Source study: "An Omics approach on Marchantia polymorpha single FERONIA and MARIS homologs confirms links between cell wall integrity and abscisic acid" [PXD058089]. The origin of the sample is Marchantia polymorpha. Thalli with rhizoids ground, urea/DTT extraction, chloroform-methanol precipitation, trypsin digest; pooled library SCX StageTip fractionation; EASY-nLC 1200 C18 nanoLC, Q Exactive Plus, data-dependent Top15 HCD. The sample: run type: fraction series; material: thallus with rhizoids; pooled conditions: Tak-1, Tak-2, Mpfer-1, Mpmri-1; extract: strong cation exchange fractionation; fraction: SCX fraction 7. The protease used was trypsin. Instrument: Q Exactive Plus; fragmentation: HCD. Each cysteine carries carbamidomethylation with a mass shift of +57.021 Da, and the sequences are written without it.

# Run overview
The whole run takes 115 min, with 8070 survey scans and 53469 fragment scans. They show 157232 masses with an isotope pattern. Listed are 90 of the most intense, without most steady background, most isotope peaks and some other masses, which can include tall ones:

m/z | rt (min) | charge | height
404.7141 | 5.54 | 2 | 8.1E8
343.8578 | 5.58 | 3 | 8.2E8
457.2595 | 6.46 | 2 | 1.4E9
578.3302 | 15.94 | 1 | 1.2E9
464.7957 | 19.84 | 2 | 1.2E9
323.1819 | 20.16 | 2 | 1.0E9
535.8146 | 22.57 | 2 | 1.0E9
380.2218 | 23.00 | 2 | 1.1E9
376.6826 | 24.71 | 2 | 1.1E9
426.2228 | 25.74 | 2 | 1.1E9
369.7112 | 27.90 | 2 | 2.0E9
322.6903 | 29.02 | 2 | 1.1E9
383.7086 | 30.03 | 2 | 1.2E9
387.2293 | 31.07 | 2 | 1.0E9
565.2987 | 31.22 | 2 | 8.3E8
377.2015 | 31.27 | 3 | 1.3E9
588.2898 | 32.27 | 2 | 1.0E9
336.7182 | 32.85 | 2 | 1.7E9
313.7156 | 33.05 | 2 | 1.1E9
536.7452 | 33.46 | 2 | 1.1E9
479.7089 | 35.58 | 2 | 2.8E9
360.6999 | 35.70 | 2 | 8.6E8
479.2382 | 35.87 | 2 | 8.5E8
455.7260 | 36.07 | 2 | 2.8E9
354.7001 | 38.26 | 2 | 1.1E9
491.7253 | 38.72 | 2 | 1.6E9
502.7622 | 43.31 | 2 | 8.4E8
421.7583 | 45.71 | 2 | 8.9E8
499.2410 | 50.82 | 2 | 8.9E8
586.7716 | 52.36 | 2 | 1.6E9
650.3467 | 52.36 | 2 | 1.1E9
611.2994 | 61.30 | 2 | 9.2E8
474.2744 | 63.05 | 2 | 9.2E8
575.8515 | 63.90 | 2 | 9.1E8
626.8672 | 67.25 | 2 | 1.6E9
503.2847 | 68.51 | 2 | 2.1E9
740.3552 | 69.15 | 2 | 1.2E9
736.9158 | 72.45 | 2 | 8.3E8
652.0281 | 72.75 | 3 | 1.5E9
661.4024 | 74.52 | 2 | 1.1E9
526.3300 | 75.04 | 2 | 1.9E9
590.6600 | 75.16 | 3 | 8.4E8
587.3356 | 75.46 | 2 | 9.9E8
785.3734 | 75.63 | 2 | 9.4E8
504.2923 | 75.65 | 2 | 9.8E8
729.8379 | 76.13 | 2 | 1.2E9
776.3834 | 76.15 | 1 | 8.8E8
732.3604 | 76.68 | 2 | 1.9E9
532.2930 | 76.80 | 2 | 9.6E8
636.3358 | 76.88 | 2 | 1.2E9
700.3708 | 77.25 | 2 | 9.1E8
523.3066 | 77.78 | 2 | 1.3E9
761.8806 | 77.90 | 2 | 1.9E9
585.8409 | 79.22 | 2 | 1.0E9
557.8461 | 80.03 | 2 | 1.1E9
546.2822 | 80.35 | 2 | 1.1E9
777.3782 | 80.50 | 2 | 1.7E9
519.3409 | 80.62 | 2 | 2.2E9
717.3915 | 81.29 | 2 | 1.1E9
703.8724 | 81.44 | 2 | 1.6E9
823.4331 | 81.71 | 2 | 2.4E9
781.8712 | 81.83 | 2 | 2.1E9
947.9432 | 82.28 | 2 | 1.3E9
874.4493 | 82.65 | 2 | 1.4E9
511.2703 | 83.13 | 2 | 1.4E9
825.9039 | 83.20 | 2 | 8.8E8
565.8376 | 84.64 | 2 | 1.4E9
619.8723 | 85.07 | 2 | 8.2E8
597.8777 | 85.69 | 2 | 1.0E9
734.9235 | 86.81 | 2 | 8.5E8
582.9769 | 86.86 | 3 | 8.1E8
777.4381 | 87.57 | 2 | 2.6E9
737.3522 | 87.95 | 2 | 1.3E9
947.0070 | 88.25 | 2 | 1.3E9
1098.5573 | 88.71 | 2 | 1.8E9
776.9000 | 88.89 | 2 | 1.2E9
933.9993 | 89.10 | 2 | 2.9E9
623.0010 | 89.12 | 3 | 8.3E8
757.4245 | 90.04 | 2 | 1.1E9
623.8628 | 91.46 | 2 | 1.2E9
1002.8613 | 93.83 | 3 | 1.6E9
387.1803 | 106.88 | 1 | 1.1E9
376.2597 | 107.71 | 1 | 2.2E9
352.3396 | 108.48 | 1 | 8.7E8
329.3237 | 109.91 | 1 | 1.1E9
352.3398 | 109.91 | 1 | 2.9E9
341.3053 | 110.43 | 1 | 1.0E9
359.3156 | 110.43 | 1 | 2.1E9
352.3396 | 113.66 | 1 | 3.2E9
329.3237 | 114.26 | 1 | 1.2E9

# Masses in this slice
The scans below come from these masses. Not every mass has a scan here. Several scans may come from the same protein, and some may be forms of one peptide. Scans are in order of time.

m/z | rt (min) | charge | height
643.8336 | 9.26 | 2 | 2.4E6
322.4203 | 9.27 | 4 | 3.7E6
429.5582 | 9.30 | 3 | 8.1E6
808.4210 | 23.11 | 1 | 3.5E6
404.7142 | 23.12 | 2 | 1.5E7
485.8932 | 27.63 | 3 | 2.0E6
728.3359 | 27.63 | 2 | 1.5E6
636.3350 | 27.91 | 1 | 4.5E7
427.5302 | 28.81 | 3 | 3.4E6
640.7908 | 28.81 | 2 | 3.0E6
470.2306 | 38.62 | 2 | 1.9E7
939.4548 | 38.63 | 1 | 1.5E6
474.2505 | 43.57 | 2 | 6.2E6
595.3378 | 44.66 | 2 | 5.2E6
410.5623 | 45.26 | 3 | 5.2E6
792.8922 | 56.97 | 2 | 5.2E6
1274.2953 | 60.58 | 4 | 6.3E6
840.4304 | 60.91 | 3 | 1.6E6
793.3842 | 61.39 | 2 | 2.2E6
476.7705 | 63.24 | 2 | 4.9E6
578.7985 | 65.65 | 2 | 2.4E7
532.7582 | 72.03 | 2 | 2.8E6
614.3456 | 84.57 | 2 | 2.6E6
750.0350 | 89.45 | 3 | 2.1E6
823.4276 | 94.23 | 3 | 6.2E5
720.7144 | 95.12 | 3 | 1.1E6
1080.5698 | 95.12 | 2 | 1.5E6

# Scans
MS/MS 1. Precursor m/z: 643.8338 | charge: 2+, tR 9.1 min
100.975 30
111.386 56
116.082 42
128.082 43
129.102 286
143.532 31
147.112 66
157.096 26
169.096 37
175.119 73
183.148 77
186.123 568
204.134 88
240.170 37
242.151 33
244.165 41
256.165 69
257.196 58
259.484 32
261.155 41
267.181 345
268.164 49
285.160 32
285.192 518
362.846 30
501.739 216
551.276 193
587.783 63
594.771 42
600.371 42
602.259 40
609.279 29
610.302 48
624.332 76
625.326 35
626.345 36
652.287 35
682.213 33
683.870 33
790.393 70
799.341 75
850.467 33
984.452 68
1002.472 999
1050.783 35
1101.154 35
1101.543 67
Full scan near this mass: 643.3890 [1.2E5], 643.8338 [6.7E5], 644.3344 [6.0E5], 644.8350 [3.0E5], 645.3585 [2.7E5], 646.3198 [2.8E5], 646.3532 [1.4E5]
Fragment annotation: 129.102 y1-18, 147.112 y1, 169.096 b2-17, 186.123 b2, 204.134 y2, 257.196 a3, 267.181 b3-18, 268.164 b3-17, 285.192 b3, 501.739 y9^2+, 551.276 y10^2+, 790.393 y7, 984.452 y9-18, 1002.472 y9, 1101.543 y10
Matches:
1. GKVPDAEKEEGK (highly likely, 90%)
Source protein: Protein TIC 100 (AXG93_4273s1270, A0A176VGH9)

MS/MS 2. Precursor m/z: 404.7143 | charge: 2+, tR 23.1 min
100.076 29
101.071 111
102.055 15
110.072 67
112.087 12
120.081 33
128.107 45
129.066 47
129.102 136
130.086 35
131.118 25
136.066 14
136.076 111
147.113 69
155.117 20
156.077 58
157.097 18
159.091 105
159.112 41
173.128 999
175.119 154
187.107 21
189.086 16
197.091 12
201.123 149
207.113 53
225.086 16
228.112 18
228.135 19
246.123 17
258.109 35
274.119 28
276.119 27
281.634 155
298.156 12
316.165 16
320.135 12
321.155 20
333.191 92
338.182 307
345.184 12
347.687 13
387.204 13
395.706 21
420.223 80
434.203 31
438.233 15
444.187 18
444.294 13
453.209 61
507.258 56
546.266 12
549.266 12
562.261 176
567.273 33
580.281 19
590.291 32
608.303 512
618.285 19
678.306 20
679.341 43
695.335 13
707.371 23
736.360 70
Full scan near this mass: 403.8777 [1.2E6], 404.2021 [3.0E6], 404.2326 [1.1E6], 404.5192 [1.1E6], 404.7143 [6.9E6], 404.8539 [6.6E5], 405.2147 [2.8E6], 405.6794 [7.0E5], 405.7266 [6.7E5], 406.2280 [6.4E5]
Fragment annotation: 129.102 y1-18, 130.086 y1-17, 147.113 y1, 159.091 W immonium, 173.128 a2, 189.086 internal-TS, 201.123 b2, 246.123 internal-SW-28, 258.109 internal-TSS-18, 274.119 internal-SW, 276.119 internal-TSS, 316.165 y2-17, 333.191 y2, 345.184 y6-18^2+, 395.706 parent-18^2+, 420.223 y3, 507.258 y4, 590.291 y5-18, 608.303 y5, 707.371 y6
Matches:
1. TVTSSWK (almost certain, 99%)
Source protein: methylmalonate-semialdehyde dehydrogenase (CoA acylating) (AXG93_4625s1120, A0A176VVT7)

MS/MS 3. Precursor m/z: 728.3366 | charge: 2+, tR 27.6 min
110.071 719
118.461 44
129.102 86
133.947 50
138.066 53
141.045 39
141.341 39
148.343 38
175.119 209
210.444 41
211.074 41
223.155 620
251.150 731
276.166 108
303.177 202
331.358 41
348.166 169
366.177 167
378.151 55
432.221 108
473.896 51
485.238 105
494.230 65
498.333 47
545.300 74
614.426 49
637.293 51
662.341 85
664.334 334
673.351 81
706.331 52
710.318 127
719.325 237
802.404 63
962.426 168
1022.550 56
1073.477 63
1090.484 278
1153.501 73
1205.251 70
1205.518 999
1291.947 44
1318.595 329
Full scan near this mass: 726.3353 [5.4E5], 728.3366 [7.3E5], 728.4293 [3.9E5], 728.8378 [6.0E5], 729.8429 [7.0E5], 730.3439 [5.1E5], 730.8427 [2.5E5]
Fragment annotation: 110.071 H immonium, 175.119 y1, 223.155 a2, 251.150 b2, 303.177 y2, 348.166 b3-18, 366.177 b3, 432.221 y3, 494.230 b4, 545.300 y4, 673.351 y5, 719.325 parent-18^2+, 802.404 y6, 962.426 y7, 1073.477 y8-17, 1090.484 y8, 1153.501 b9, 1205.518 y9, 1318.595 y10
Matches:
1. HLDQCEQLEQR (almost certain, 99%)
Source protein: XS domain-containing protein (AXG93_4368s1930, A0A176VZC0)

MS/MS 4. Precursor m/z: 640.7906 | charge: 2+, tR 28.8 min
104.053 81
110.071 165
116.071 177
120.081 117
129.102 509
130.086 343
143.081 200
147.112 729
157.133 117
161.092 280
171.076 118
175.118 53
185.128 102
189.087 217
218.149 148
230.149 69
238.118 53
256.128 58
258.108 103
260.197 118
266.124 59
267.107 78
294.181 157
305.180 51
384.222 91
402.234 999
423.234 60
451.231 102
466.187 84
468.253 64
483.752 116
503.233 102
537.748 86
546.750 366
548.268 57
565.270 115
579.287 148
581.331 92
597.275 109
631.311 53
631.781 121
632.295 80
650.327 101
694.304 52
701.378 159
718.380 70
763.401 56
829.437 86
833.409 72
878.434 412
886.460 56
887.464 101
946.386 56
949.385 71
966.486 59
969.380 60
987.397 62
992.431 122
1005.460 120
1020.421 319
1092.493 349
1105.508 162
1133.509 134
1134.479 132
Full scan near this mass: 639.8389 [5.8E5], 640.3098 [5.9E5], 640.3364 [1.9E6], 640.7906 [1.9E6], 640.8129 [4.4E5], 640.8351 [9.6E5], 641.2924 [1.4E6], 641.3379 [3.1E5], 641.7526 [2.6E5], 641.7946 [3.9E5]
Fragment annotation: 110.071 H immonium, 120.081 F immonium, 129.102 y1-18, 130.086 y1-17, 147.112 y1, 161.092 a2, 171.076 b2-18, 189.087 b2, 258.108 b3-18, 294.181 y2, 503.233 y9^2+, 537.748 y10-18^2+, 546.750 y10^2+, 581.331 y5, 597.275 y11^2+, 631.781 parent-18^2+, 718.380 y6, 833.409 y7, 969.380 b10-18, 987.397 b10, 1005.460 y9, 1092.493 y10, 1134.479 b11
Matches:
1. STSGDDHSSLFK (almost certain, 99%)
Source protein: Elongation factor-like 1 (Mp_5g09030, A0AAF6BGG5)

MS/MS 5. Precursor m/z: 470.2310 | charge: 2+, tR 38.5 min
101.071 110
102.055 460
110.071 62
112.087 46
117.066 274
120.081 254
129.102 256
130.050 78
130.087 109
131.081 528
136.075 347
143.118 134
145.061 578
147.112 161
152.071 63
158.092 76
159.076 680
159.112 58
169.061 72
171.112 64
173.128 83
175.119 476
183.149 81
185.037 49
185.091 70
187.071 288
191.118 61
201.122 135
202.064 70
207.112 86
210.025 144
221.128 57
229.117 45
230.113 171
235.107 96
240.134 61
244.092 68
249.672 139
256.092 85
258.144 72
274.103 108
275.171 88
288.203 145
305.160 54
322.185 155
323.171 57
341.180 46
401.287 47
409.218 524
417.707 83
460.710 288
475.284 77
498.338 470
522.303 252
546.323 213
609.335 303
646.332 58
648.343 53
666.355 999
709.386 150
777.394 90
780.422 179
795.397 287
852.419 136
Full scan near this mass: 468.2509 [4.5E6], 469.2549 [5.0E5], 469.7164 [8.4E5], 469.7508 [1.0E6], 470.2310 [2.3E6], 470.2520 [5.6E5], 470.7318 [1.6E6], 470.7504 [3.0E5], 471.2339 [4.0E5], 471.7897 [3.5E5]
Fragment annotation: 102.055 E immonium, 112.087 R-17 immonium, 117.066 a2, 120.081 F immonium, 145.061 b2, 158.092 y1-17, 159.076 internal-GE-28, 169.061 internal-GE-18, 173.128 internal-SL-28, 175.119 y1, 187.071 internal-GE, 201.122 internal-SL, 207.112 internal-SF-28, 235.107 internal-SF, 240.134 internal-GSL-18, 244.092 internal-GEG, 256.092 b3-18, 258.144 internal-GSL, 274.103 b3, 305.160 y2-17, 322.185 y2, 409.218 y3, 417.707 y8-18^2+, 522.303 y4, 609.335 y5, 648.343 y6-18, 666.355 y6, 777.394 y7-18, 795.397 y7, 852.419 y8
Matches:
1. SGEGSLSFR (almost certain, 99%)
Source protein: Purple acid phosphatase (AXG93_291s1130, A0A176VHJ1)

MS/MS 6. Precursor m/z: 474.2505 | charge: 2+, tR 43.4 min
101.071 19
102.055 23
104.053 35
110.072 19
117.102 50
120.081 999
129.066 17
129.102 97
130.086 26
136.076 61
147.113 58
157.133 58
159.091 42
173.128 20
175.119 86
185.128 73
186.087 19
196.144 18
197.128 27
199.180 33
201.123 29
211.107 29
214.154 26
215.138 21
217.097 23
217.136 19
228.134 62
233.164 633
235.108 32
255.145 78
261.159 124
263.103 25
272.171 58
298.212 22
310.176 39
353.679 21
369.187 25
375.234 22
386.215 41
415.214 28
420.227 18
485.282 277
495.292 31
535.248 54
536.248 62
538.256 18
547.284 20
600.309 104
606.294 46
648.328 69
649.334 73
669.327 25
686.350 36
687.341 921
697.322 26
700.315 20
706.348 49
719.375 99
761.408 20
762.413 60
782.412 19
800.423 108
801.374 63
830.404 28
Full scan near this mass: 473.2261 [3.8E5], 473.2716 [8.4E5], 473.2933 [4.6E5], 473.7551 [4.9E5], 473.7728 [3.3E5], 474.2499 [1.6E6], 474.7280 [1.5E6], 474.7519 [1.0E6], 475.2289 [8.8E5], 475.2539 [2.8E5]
Fragment annotation: 120.081 F immonium, 173.128 internal-LS-28, 175.119 y1, 201.123 internal-LS, 233.164 a2, 255.145 y2-17, 261.159 b2, 272.171 y2, 369.187 y3-17, 386.215 y3, 485.282 y4, 600.309 y5, 669.327 y6-18, 687.341 y6, 782.412 y7-18, 800.423 y7
Matches:
1. FLSDVNPR (almost certain, 99%)
Source protein: Serine aminopeptidase S33 domain-containing protein (AXG93_1162s1130, A0A176WQ51)

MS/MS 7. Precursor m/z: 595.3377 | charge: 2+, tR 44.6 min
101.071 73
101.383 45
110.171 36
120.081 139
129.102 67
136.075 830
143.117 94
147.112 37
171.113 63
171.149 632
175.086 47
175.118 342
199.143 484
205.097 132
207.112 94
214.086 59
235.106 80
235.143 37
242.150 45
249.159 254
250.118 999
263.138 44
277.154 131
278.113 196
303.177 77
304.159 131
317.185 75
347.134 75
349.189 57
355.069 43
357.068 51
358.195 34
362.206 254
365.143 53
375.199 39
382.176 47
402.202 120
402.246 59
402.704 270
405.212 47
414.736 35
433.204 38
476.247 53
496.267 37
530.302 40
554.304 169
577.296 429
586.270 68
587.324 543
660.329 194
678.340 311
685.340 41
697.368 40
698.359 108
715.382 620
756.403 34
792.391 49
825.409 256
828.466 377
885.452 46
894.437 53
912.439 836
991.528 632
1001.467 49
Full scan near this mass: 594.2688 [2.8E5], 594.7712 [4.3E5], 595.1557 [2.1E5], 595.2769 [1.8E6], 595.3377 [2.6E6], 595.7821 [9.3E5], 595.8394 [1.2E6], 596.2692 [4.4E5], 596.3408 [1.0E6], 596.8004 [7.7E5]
Fragment annotation: 101.071 Q immonium, 136.075 Y immonium, 171.149 a2, 175.118 y1, 199.143 b2, 235.143 internal-VY-28, 242.150 internal-LQ, 249.159 internal-YL-28, 263.138 internal-VY, 277.154 internal-YL, 303.177 y2, 358.195 y6^2+, 362.206 b3, 402.246 y3, 405.212 internal-YLQ, 414.736 y7^2+, 496.267 y8^2+, 530.302 y4, 587.324 y5, 698.359 y6-17, 715.382 y6, 828.466 y7, 991.528 y8
Matches:
1. VVYLQGQVQR (almost certain, 99%)
Source protein: XS domain-containing protein (AXG93_4368s1930, A0A176VZC0)

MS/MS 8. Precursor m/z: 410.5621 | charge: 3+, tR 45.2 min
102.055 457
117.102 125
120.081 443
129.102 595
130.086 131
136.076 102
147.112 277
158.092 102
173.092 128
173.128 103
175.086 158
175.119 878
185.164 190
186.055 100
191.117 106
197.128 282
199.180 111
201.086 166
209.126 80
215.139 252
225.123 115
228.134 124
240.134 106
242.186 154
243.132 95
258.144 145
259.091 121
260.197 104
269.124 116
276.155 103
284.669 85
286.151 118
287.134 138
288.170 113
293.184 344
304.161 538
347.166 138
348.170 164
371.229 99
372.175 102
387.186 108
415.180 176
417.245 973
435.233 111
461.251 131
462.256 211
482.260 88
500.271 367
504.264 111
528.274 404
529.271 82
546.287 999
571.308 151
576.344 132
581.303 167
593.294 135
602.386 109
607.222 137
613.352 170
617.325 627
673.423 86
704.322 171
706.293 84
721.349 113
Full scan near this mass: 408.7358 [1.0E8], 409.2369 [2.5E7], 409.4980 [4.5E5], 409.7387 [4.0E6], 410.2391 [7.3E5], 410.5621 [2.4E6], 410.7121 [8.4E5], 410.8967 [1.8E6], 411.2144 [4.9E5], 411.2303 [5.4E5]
Fragment annotation: 102.055 E immonium, 158.092 y1-17, 173.092 internal-AE-28, 175.119 y1, 201.086 internal-AE, 209.126 y3^2+, 215.139 internal-EI-28, 225.123 internal-EI-18, 240.134 internal-KE-18, 242.186 b2, 243.132 internal-EI, 258.144 internal-KE, 259.091 internal-EE, 286.151 y2-18, 287.134 y2-17, 304.161 y2, 371.229 b3, 372.175 internal-EEI, 387.186 internal-KEE, 417.245 y3, 482.260 b4-18, 500.271 b4, 528.274 y4-18, 546.287 y4, 613.352 b5, 617.325 y5
Matches:
1. LKEEIAEIER (almost certain, 98%)
Source protein: Protein TIC 100 (AXG93_4273s1270, A0A176VGH9)

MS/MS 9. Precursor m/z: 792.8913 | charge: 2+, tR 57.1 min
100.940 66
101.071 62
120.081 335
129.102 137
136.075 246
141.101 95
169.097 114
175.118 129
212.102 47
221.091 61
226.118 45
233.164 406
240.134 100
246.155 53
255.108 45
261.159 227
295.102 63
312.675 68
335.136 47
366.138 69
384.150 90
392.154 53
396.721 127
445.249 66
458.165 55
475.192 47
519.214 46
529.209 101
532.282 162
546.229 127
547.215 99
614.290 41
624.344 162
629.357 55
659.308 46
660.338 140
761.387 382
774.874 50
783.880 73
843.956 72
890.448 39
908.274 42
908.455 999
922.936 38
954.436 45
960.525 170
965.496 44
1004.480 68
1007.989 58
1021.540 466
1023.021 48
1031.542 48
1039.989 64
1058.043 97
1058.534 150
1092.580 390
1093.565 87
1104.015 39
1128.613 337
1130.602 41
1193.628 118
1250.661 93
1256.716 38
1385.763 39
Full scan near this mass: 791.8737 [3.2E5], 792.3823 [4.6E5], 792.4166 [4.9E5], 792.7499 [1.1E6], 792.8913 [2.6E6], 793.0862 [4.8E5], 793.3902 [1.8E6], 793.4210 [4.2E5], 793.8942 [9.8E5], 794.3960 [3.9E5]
Fragment annotation: 101.071 Q immonium, 120.081 F immonium, 136.075 Y immonium, 175.118 y1, 221.091 b2, 233.164 internal-IF-28, 246.155 y2, 261.159 internal-IF, 335.136 b3, 392.154 b4, 445.249 y5, 475.192 b5-18, 532.282 y6, 546.229 b6-18, 547.215 b6-17, 659.308 b7-18, 660.338 y7, 761.387 y8, 783.880 parent-18^2+, 890.448 y9-18, 908.455 y9, 1021.540 y10, 1092.580 y11, 1193.628 y12
Matches:
1. YGNGTAIFTQSGAAAR (almost certain, 99%)
Source protein: methylmalonate-semialdehyde dehydrogenase (CoA acylating) (AXG93_4625s1120, A0A176VVT7)

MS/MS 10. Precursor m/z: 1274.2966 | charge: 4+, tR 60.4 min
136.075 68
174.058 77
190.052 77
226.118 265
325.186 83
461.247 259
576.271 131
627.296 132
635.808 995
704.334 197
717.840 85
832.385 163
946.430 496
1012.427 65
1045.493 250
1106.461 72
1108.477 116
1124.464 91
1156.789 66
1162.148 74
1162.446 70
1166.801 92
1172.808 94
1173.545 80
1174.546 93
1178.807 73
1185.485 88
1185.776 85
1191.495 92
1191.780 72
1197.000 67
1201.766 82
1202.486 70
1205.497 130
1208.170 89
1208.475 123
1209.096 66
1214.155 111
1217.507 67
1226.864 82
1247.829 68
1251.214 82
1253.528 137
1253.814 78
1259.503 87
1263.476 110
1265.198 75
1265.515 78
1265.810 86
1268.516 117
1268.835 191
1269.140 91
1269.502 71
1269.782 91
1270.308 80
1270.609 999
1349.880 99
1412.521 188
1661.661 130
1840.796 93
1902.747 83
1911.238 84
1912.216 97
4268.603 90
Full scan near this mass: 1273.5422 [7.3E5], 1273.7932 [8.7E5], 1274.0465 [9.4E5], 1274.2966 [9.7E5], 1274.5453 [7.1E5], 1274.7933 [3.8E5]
Fragment annotation: none
Matches: no peptide assigned

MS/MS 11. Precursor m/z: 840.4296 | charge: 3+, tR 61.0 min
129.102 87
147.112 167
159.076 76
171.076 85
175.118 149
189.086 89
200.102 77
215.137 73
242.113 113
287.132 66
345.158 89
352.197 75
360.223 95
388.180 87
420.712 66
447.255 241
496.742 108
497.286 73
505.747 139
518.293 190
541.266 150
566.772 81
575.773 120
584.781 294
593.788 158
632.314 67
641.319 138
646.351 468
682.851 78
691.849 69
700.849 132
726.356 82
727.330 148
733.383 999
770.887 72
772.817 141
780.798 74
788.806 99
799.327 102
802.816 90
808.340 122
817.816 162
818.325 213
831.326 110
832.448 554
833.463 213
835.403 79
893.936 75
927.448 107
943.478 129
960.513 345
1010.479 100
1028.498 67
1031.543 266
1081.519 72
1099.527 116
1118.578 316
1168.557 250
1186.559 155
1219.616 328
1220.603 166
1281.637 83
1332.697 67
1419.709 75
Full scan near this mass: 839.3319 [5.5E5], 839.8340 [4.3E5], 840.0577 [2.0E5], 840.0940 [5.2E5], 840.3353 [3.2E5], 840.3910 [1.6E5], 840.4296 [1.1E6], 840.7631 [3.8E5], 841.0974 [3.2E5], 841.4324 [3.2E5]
Fragment annotation: 129.102 y1-18, 147.112 y1, 159.076 internal-AS, 171.076 internal-ST-18, 189.086 internal-ST, 200.102 internal-AQ, 215.137 b2, 287.132 internal-SAQ, 352.197 b3, 360.223 y3, 388.180 internal-TSAQ, 420.712 b8^2+, 447.255 y4, 505.747 b10-18^2+, 518.293 y5, 541.266 b11-18^2+, 584.781 b12-18^2+, 593.788 b12^2+, 641.319 b13-18^2+, 646.351 y7, 691.849 b14-18^2+, 700.849 b14^2+, 727.330 b7, 733.383 y8, 770.887 b16-18^2+, 832.448 y9, 835.403 b17-17^2+, 927.448 b9, 943.478 y10-17, 960.513 y10, 1010.479 b10-18, 1028.498 b10, 1031.543 y11, 1081.519 b11-18, 1099.527 b11, 1118.578 y12, 1168.557 b12-18, 1186.559 b12, 1219.616 y13, 1281.637 b13-18, 1332.697 y14
Matches:
1. LTHSSSNLSTASLTSAQVSGAASNVK as its M+1 isotope (almost certain, 99%)
Source protein: XS domain-containing protein (AXG93_4368s1930, A0A176VZC0)

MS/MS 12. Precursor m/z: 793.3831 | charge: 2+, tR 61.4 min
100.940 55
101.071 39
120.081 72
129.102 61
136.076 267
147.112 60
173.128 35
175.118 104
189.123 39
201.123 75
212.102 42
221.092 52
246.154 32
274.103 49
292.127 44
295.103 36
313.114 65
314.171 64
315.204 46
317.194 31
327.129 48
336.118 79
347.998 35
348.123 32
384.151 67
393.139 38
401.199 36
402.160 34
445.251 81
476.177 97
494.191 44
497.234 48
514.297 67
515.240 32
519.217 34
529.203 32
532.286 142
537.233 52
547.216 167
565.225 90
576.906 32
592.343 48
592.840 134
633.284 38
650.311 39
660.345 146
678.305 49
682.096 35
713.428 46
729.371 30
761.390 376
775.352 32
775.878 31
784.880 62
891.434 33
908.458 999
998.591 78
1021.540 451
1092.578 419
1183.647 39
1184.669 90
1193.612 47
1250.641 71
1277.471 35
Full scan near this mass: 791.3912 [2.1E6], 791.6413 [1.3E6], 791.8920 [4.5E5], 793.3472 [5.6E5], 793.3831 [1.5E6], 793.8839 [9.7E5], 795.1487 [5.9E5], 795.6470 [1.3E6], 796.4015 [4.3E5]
Compared with scan 9, the neutral mass is about 0.98 Da heavier. Recurring here: scan 9's y5, y6, y7, y8, y9, y10, y11 and y12. Shifted by that mass: that scan's b3 to 336.118, b4 to 393.139.
Fragment annotation: 101.071 Q immonium, 120.081 F immonium, 136.076 Y immonium, 175.118 y1, 221.092 b2, 246.154 y2, 274.103 internal-N(deam)GT, 317.194 y3, 336.118 b3, 393.139 b4, 445.251 y5, 476.177 b5-18, 494.191 b5, 532.286 y6, 537.233 a6, 547.216 b6-18, 565.225 b6, 650.311 a7, 660.345 y7, 678.305 b7, 761.390 y8, 784.880 parent-17^2+, 891.434 y9-17, 908.458 y9, 1021.540 y10, 1092.578 y11, 1193.612 y12, 1250.641 y13
Matches:
1. YGN(deam)GTAIFTQSGAAAR (almost certain, 99%)
Source protein: methylmalonate-semialdehyde dehydrogenase (CoA acylating) (AXG93_4625s1120, A0A176VVT7)

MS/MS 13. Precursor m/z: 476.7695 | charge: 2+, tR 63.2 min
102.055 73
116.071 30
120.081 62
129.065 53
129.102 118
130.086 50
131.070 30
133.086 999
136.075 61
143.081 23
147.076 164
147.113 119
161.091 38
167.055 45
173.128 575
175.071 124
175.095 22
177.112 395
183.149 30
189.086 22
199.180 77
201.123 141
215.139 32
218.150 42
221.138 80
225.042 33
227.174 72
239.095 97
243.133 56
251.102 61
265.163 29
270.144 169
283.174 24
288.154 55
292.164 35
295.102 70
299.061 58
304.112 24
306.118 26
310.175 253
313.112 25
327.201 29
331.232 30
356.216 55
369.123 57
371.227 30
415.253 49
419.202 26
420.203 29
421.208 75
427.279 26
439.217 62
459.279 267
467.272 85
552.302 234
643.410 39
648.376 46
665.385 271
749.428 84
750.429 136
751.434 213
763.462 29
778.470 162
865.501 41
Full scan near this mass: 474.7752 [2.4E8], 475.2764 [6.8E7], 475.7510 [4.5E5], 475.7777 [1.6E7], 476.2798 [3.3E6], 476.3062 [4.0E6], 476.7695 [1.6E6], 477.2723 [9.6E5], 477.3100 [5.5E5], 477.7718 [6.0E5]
Fragment annotation: 102.055 E immonium, 129.102 y1-18, 130.086 y1-17, 136.075 Y immonium, 147.076 a2, 147.113 y1, 175.071 b2, 270.144 b3-18, 288.154 b3, 292.164 y2-18, 310.175 y2, 356.216 internal-LLE, 421.208 y3-18, 439.217 y3, 552.302 y4, 665.385 y5, 778.470 y6, 865.501 y7
Matches:
1. SSLLLEYK (almost certain, 99%)
Source protein: Purple acid phosphatase (AXG93_291s1130, A0A176VHJ1)

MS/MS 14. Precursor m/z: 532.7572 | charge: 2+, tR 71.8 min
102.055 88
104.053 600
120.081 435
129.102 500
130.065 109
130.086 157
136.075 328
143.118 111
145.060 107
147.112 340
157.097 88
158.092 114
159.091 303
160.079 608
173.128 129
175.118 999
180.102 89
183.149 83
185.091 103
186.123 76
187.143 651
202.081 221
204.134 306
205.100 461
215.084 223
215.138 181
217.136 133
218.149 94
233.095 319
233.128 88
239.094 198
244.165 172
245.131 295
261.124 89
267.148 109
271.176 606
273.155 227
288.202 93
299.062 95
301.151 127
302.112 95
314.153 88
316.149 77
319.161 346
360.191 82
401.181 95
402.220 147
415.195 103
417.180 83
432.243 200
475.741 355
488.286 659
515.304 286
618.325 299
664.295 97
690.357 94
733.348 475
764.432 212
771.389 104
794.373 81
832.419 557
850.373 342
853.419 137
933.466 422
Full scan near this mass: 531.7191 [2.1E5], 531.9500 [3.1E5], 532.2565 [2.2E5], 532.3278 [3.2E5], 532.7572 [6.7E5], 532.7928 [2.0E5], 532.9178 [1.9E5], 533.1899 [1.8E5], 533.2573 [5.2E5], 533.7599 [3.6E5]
Fragment annotation: 102.055 E immonium, 129.102 y1-18, 130.086 y1-17, 147.112 y1, 159.091 W immonium, 187.143 a2, 215.138 b2, 417.180 y6-17^2+, 664.295 y5, 850.373 y6
Matches:
1. TLWDLCEK (about even, 50%)
2. TMEPFSQPK (less likely, 5%)
Source protein: Serine aminopeptidase S33 domain-containing protein (AXG93_1162s1130, A0A176WQ51), if the peptide is right

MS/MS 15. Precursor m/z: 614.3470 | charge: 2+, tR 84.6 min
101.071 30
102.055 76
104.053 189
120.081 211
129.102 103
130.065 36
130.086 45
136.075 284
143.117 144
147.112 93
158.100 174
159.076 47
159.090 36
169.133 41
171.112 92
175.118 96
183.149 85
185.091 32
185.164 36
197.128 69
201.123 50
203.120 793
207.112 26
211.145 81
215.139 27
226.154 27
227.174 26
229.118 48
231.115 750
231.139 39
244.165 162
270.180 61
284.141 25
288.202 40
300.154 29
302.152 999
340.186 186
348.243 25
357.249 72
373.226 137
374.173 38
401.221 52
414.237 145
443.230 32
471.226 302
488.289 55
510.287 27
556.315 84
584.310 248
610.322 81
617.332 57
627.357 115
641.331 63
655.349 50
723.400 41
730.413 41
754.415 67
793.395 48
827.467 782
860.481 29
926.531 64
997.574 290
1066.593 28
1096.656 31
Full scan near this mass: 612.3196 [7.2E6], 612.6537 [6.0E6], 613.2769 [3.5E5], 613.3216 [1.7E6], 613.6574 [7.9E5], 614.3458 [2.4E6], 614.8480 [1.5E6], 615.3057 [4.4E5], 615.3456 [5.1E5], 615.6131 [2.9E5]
Fragment annotation: 102.055 E immonium, 104.053 M immonium, 129.102 y1-18, 130.086 y1-17, 143.117 internal-VA-28, 147.112 y1, 169.133 internal-VP-28, 171.112 internal-VA, 183.149 internal-PI-28, 197.128 internal-VP, 203.120 a2, 211.145 internal-PI, 226.154 y2-18, 231.115 b2, 244.165 y2, 270.180 internal-VAV, 284.141 b3-18, 302.152 b3, 340.186 internal-PIE, 357.249 y3, 373.226 a4, 374.173 internal-IEM, 401.221 b4, 414.237 y7^2+, 471.226 internal-PIEM, 488.289 y4, 584.310 internal-PIEML, 617.332 y5, 730.413 y6, 827.467 y7, 926.531 y8, 997.574 y9
Matches:
1. MVAVPIEMLPK (almost certain, 99%)
Source protein: Elongation factor-like 1 (Mp_5g09030, A0AAF6BGG5)

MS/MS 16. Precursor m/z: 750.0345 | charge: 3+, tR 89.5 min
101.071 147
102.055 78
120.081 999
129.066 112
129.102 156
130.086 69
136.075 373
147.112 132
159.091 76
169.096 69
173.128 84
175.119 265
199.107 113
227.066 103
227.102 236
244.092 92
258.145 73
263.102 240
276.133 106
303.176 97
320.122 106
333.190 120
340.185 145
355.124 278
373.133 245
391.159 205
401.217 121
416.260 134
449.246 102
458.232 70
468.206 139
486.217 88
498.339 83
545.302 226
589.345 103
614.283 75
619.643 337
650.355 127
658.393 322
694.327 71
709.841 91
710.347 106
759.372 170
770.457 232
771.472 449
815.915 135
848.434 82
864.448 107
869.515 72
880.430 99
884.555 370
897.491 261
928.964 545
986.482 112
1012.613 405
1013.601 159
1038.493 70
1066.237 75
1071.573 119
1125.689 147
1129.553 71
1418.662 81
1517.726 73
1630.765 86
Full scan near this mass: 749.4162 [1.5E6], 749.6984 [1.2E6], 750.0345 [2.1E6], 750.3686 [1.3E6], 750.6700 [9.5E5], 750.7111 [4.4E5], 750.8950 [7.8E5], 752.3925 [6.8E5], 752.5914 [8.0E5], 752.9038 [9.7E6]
Fragment annotation: 101.071 a2, 102.055 E immonium, 120.081 F immonium, 129.066 b2, 129.102 y1-18, 130.086 y1-17, 147.112 y1, 159.091 W immonium, 276.133 b3, 320.122 internal-GFD, 333.190 y2, 340.185 internal-PEL, 391.159 b4, 589.345 y4, 709.841 y11^2+, 710.347 y11^2+ isotope, 759.372 y12^2+, 815.915 y13^2+, 880.430 y14^2+, 928.964 y15^2+, 986.482 y16^2+, 1418.662 y11, 1517.726 y12
Matches:
1. AGFDPELVDDEEEVLKQWK as its M+1 isotope (almost certain, 99%)
Source protein: Protein TIC 100 (AXG93_4273s1270, A0A176VGH9)

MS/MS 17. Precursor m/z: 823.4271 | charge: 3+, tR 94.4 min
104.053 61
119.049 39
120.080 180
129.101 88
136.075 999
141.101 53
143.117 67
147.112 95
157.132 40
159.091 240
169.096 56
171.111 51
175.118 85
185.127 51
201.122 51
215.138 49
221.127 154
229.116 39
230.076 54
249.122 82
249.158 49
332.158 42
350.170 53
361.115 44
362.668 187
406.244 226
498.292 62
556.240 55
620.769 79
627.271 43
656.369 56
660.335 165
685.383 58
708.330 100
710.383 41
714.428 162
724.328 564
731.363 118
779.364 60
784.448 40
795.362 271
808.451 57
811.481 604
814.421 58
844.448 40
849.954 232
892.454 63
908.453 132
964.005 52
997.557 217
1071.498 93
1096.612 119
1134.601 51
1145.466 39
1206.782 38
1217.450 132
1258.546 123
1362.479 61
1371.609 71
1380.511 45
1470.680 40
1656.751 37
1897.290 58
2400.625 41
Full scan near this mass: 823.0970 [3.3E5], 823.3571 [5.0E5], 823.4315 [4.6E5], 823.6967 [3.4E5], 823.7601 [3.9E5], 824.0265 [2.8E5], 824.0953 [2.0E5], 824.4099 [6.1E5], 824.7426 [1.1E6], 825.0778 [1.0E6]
Fragment annotation: 104.053 M immonium, 143.117 a2, 159.091 W immonium, 171.111 b2, 175.118 y1, 406.244 y7^2+, 620.769 b12-18^2+, 714.428 y6, 811.481 y7, 997.557 y8, 1096.612 y9, 1145.466 b11, 1258.546 b12, 1470.680 b14
Matches:
1. GLGDDNDNKDTLIVWPPMVVIR as its M+1 isotope (highly likely, 90%)
Source protein: XS domain-containing protein (AXG93_4368s1930, A0A176VZC0)

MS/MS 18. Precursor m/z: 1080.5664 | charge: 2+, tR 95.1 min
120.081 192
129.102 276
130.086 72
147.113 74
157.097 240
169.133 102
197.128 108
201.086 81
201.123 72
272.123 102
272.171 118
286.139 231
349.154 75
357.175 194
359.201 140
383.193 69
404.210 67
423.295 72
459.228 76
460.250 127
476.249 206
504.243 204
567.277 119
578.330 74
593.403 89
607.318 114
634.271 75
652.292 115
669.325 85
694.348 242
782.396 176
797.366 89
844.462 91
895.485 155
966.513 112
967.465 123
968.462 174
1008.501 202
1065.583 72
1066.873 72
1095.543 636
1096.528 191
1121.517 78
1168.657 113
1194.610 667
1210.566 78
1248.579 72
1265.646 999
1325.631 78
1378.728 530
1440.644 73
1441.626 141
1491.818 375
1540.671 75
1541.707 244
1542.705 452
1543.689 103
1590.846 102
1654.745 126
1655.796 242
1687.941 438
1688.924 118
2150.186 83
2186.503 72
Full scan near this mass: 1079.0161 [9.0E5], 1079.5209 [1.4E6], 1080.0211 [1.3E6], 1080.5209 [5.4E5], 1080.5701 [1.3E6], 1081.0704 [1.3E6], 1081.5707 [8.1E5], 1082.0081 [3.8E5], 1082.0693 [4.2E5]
Fragment annotation: 120.081 F immonium, 169.133 internal-PV-28, 197.128 internal-PV, 201.123 internal-TV, 272.123 b3, 272.171 y2, 359.201 y3, 423.295 internal-PVLL, 460.250 y4, 593.403 internal-PVLLAV, 607.318 y5, 652.292 b7-17, 669.325 b7, 694.348 y6, 782.396 b8, 844.462 y16^2+, 895.485 b9, 966.513 b10, 1008.501 y9, 1065.583 b11, 1095.543 y10, 1194.610 y11, 1265.646 y12, 1378.728 y13, 1491.818 y14, 1687.941 y16
Matches:
1. GDVSNPVLLAVSNTVSFTSPR (almost certain, 99%)
Source protein: Purple acid phosphatase (AXG93_291s1130, A0A176VHJ1)
Probable co-eluting peptide: GVEAFITDDLEGLTEYEQK (2+), giving 147.113 y1, 157.097 b2, 286.139 b3, 357.175 b4, 404.210 y3, 504.243 b5, 567.277 y4, 797.366 y6, 967.465 y8

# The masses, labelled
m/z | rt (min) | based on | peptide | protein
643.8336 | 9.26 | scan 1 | GKVPDAEKEEGK | Protein TIC 100 (A0A176VGH9)
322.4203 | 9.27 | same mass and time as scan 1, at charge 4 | GKVPDAEKEEGK | Protein TIC 100 (A0A176VGH9)
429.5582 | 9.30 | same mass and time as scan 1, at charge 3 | GKVPDAEKEEGK | Protein TIC 100 (A0A176VGH9)
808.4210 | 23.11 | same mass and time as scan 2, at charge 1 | TVTSSWK | methylmalonate-semialdehyde dehydrogenase (CoA acylating) (A0A176VVT7)
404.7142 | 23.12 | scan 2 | TVTSSWK | methylmalonate-semialdehyde dehydrogenase (CoA acylating) (A0A176VVT7)
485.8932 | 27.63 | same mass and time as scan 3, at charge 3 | HLDQCEQLEQR | XS domain-containing protein (A0A176VZC0)
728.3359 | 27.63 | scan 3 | HLDQCEQLEQR | XS domain-containing protein (A0A176VZC0)
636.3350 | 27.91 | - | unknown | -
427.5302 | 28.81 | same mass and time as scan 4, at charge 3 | STSGDDHSSLFK | Elongation factor-like 1 (A0AAF6BGG5)
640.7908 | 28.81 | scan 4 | STSGDDHSSLFK | Elongation factor-like 1 (A0AAF6BGG5)
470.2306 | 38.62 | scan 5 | SGEGSLSFR | Purple acid phosphatase (A0A176VHJ1)
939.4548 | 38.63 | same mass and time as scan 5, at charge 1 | SGEGSLSFR | Purple acid phosphatase (A0A176VHJ1)
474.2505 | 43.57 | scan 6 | FLSDVNPR | Serine aminopeptidase S33 domain-containing protein (A0A176WQ51)
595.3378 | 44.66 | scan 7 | VVYLQGQVQR | XS domain-containing protein (A0A176VZC0)
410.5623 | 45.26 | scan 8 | LKEEIAEIER | Protein TIC 100 (A0A176VGH9)
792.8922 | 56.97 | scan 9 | YGNGTAIFTQSGAAAR | methylmalonate-semialdehyde dehydrogenase (CoA acylating) (A0A176VVT7)
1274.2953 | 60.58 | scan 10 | unknown | -
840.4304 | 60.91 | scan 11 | LTHSSSNLSTASLTSAQVSGAASNVK as its M+1 isotope | XS domain-containing protein (A0A176VZC0)
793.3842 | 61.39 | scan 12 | YGN(deam)GTAIFTQSGAAAR | methylmalonate-semialdehyde dehydrogenase (CoA acylating) (A0A176VVT7)
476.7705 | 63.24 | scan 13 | SSLLLEYK | Purple acid phosphatase (A0A176VHJ1)
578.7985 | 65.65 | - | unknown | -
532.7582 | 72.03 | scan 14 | TLWDLCEK (uncertain) | Serine aminopeptidase S33 domain-containing protein (A0A176WQ51), if the peptide is right
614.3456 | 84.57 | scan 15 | MVAVPIEMLPK | Elongation factor-like 1 (A0AAF6BGG5)
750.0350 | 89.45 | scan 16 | AGFDPELVDDEEEVLKQWK as its M+1 isotope | Protein TIC 100 (A0A176VGH9)
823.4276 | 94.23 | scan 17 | GLGDDNDNKDTLIVWPPMVVIR as its M+1 isotope | XS domain-containing protein (A0A176VZC0)
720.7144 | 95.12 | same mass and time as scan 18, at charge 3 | GDVSNPVLLAVSNTVSFTSPR | Purple acid phosphatase (A0A176VHJ1)
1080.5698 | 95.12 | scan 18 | GDVSNPVLLAVSNTVSFTSPR | Purple acid phosphatase (A0A176VHJ1)

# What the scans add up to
- Scans 1, 8 and 16: 3 peptides of Protein TIC 100 (AXG93_4273s1270, A0A176VGH9). These scans cover residues 38-49, 152-170 and 607-616 of its 908 residues.
- Scans 2, 9 and 12: 2 peptides of methylmalonate-semialdehyde dehydrogenase (CoA acylating) (AXG93_4625s1120, A0A176VVT7). These scans cover residues 605-620 and 673-679 of its 695 residues.
- Scans 3, 7, 11 and 17: 4 peptides of XS domain-containing protein (AXG93_4368s1930, A0A176VZC0). These scans cover residues 447-472, 657-678, 818-827 and 907-917 of its 1013 residues.
- Scans 4 and 15: 2 peptides of Elongation factor-like 1 (Mp_5g09030, A0AAF6BGG5). These scans cover residues 399-409 and 795-806 of its 1041 residues.
- Scans 5, 13 and 18: 3 peptides of Purple acid phosphatase (AXG93_291s1130, A0A176VHJ1). These scans cover residues 175-183, 198-218 and 621-628 of its 665 residues.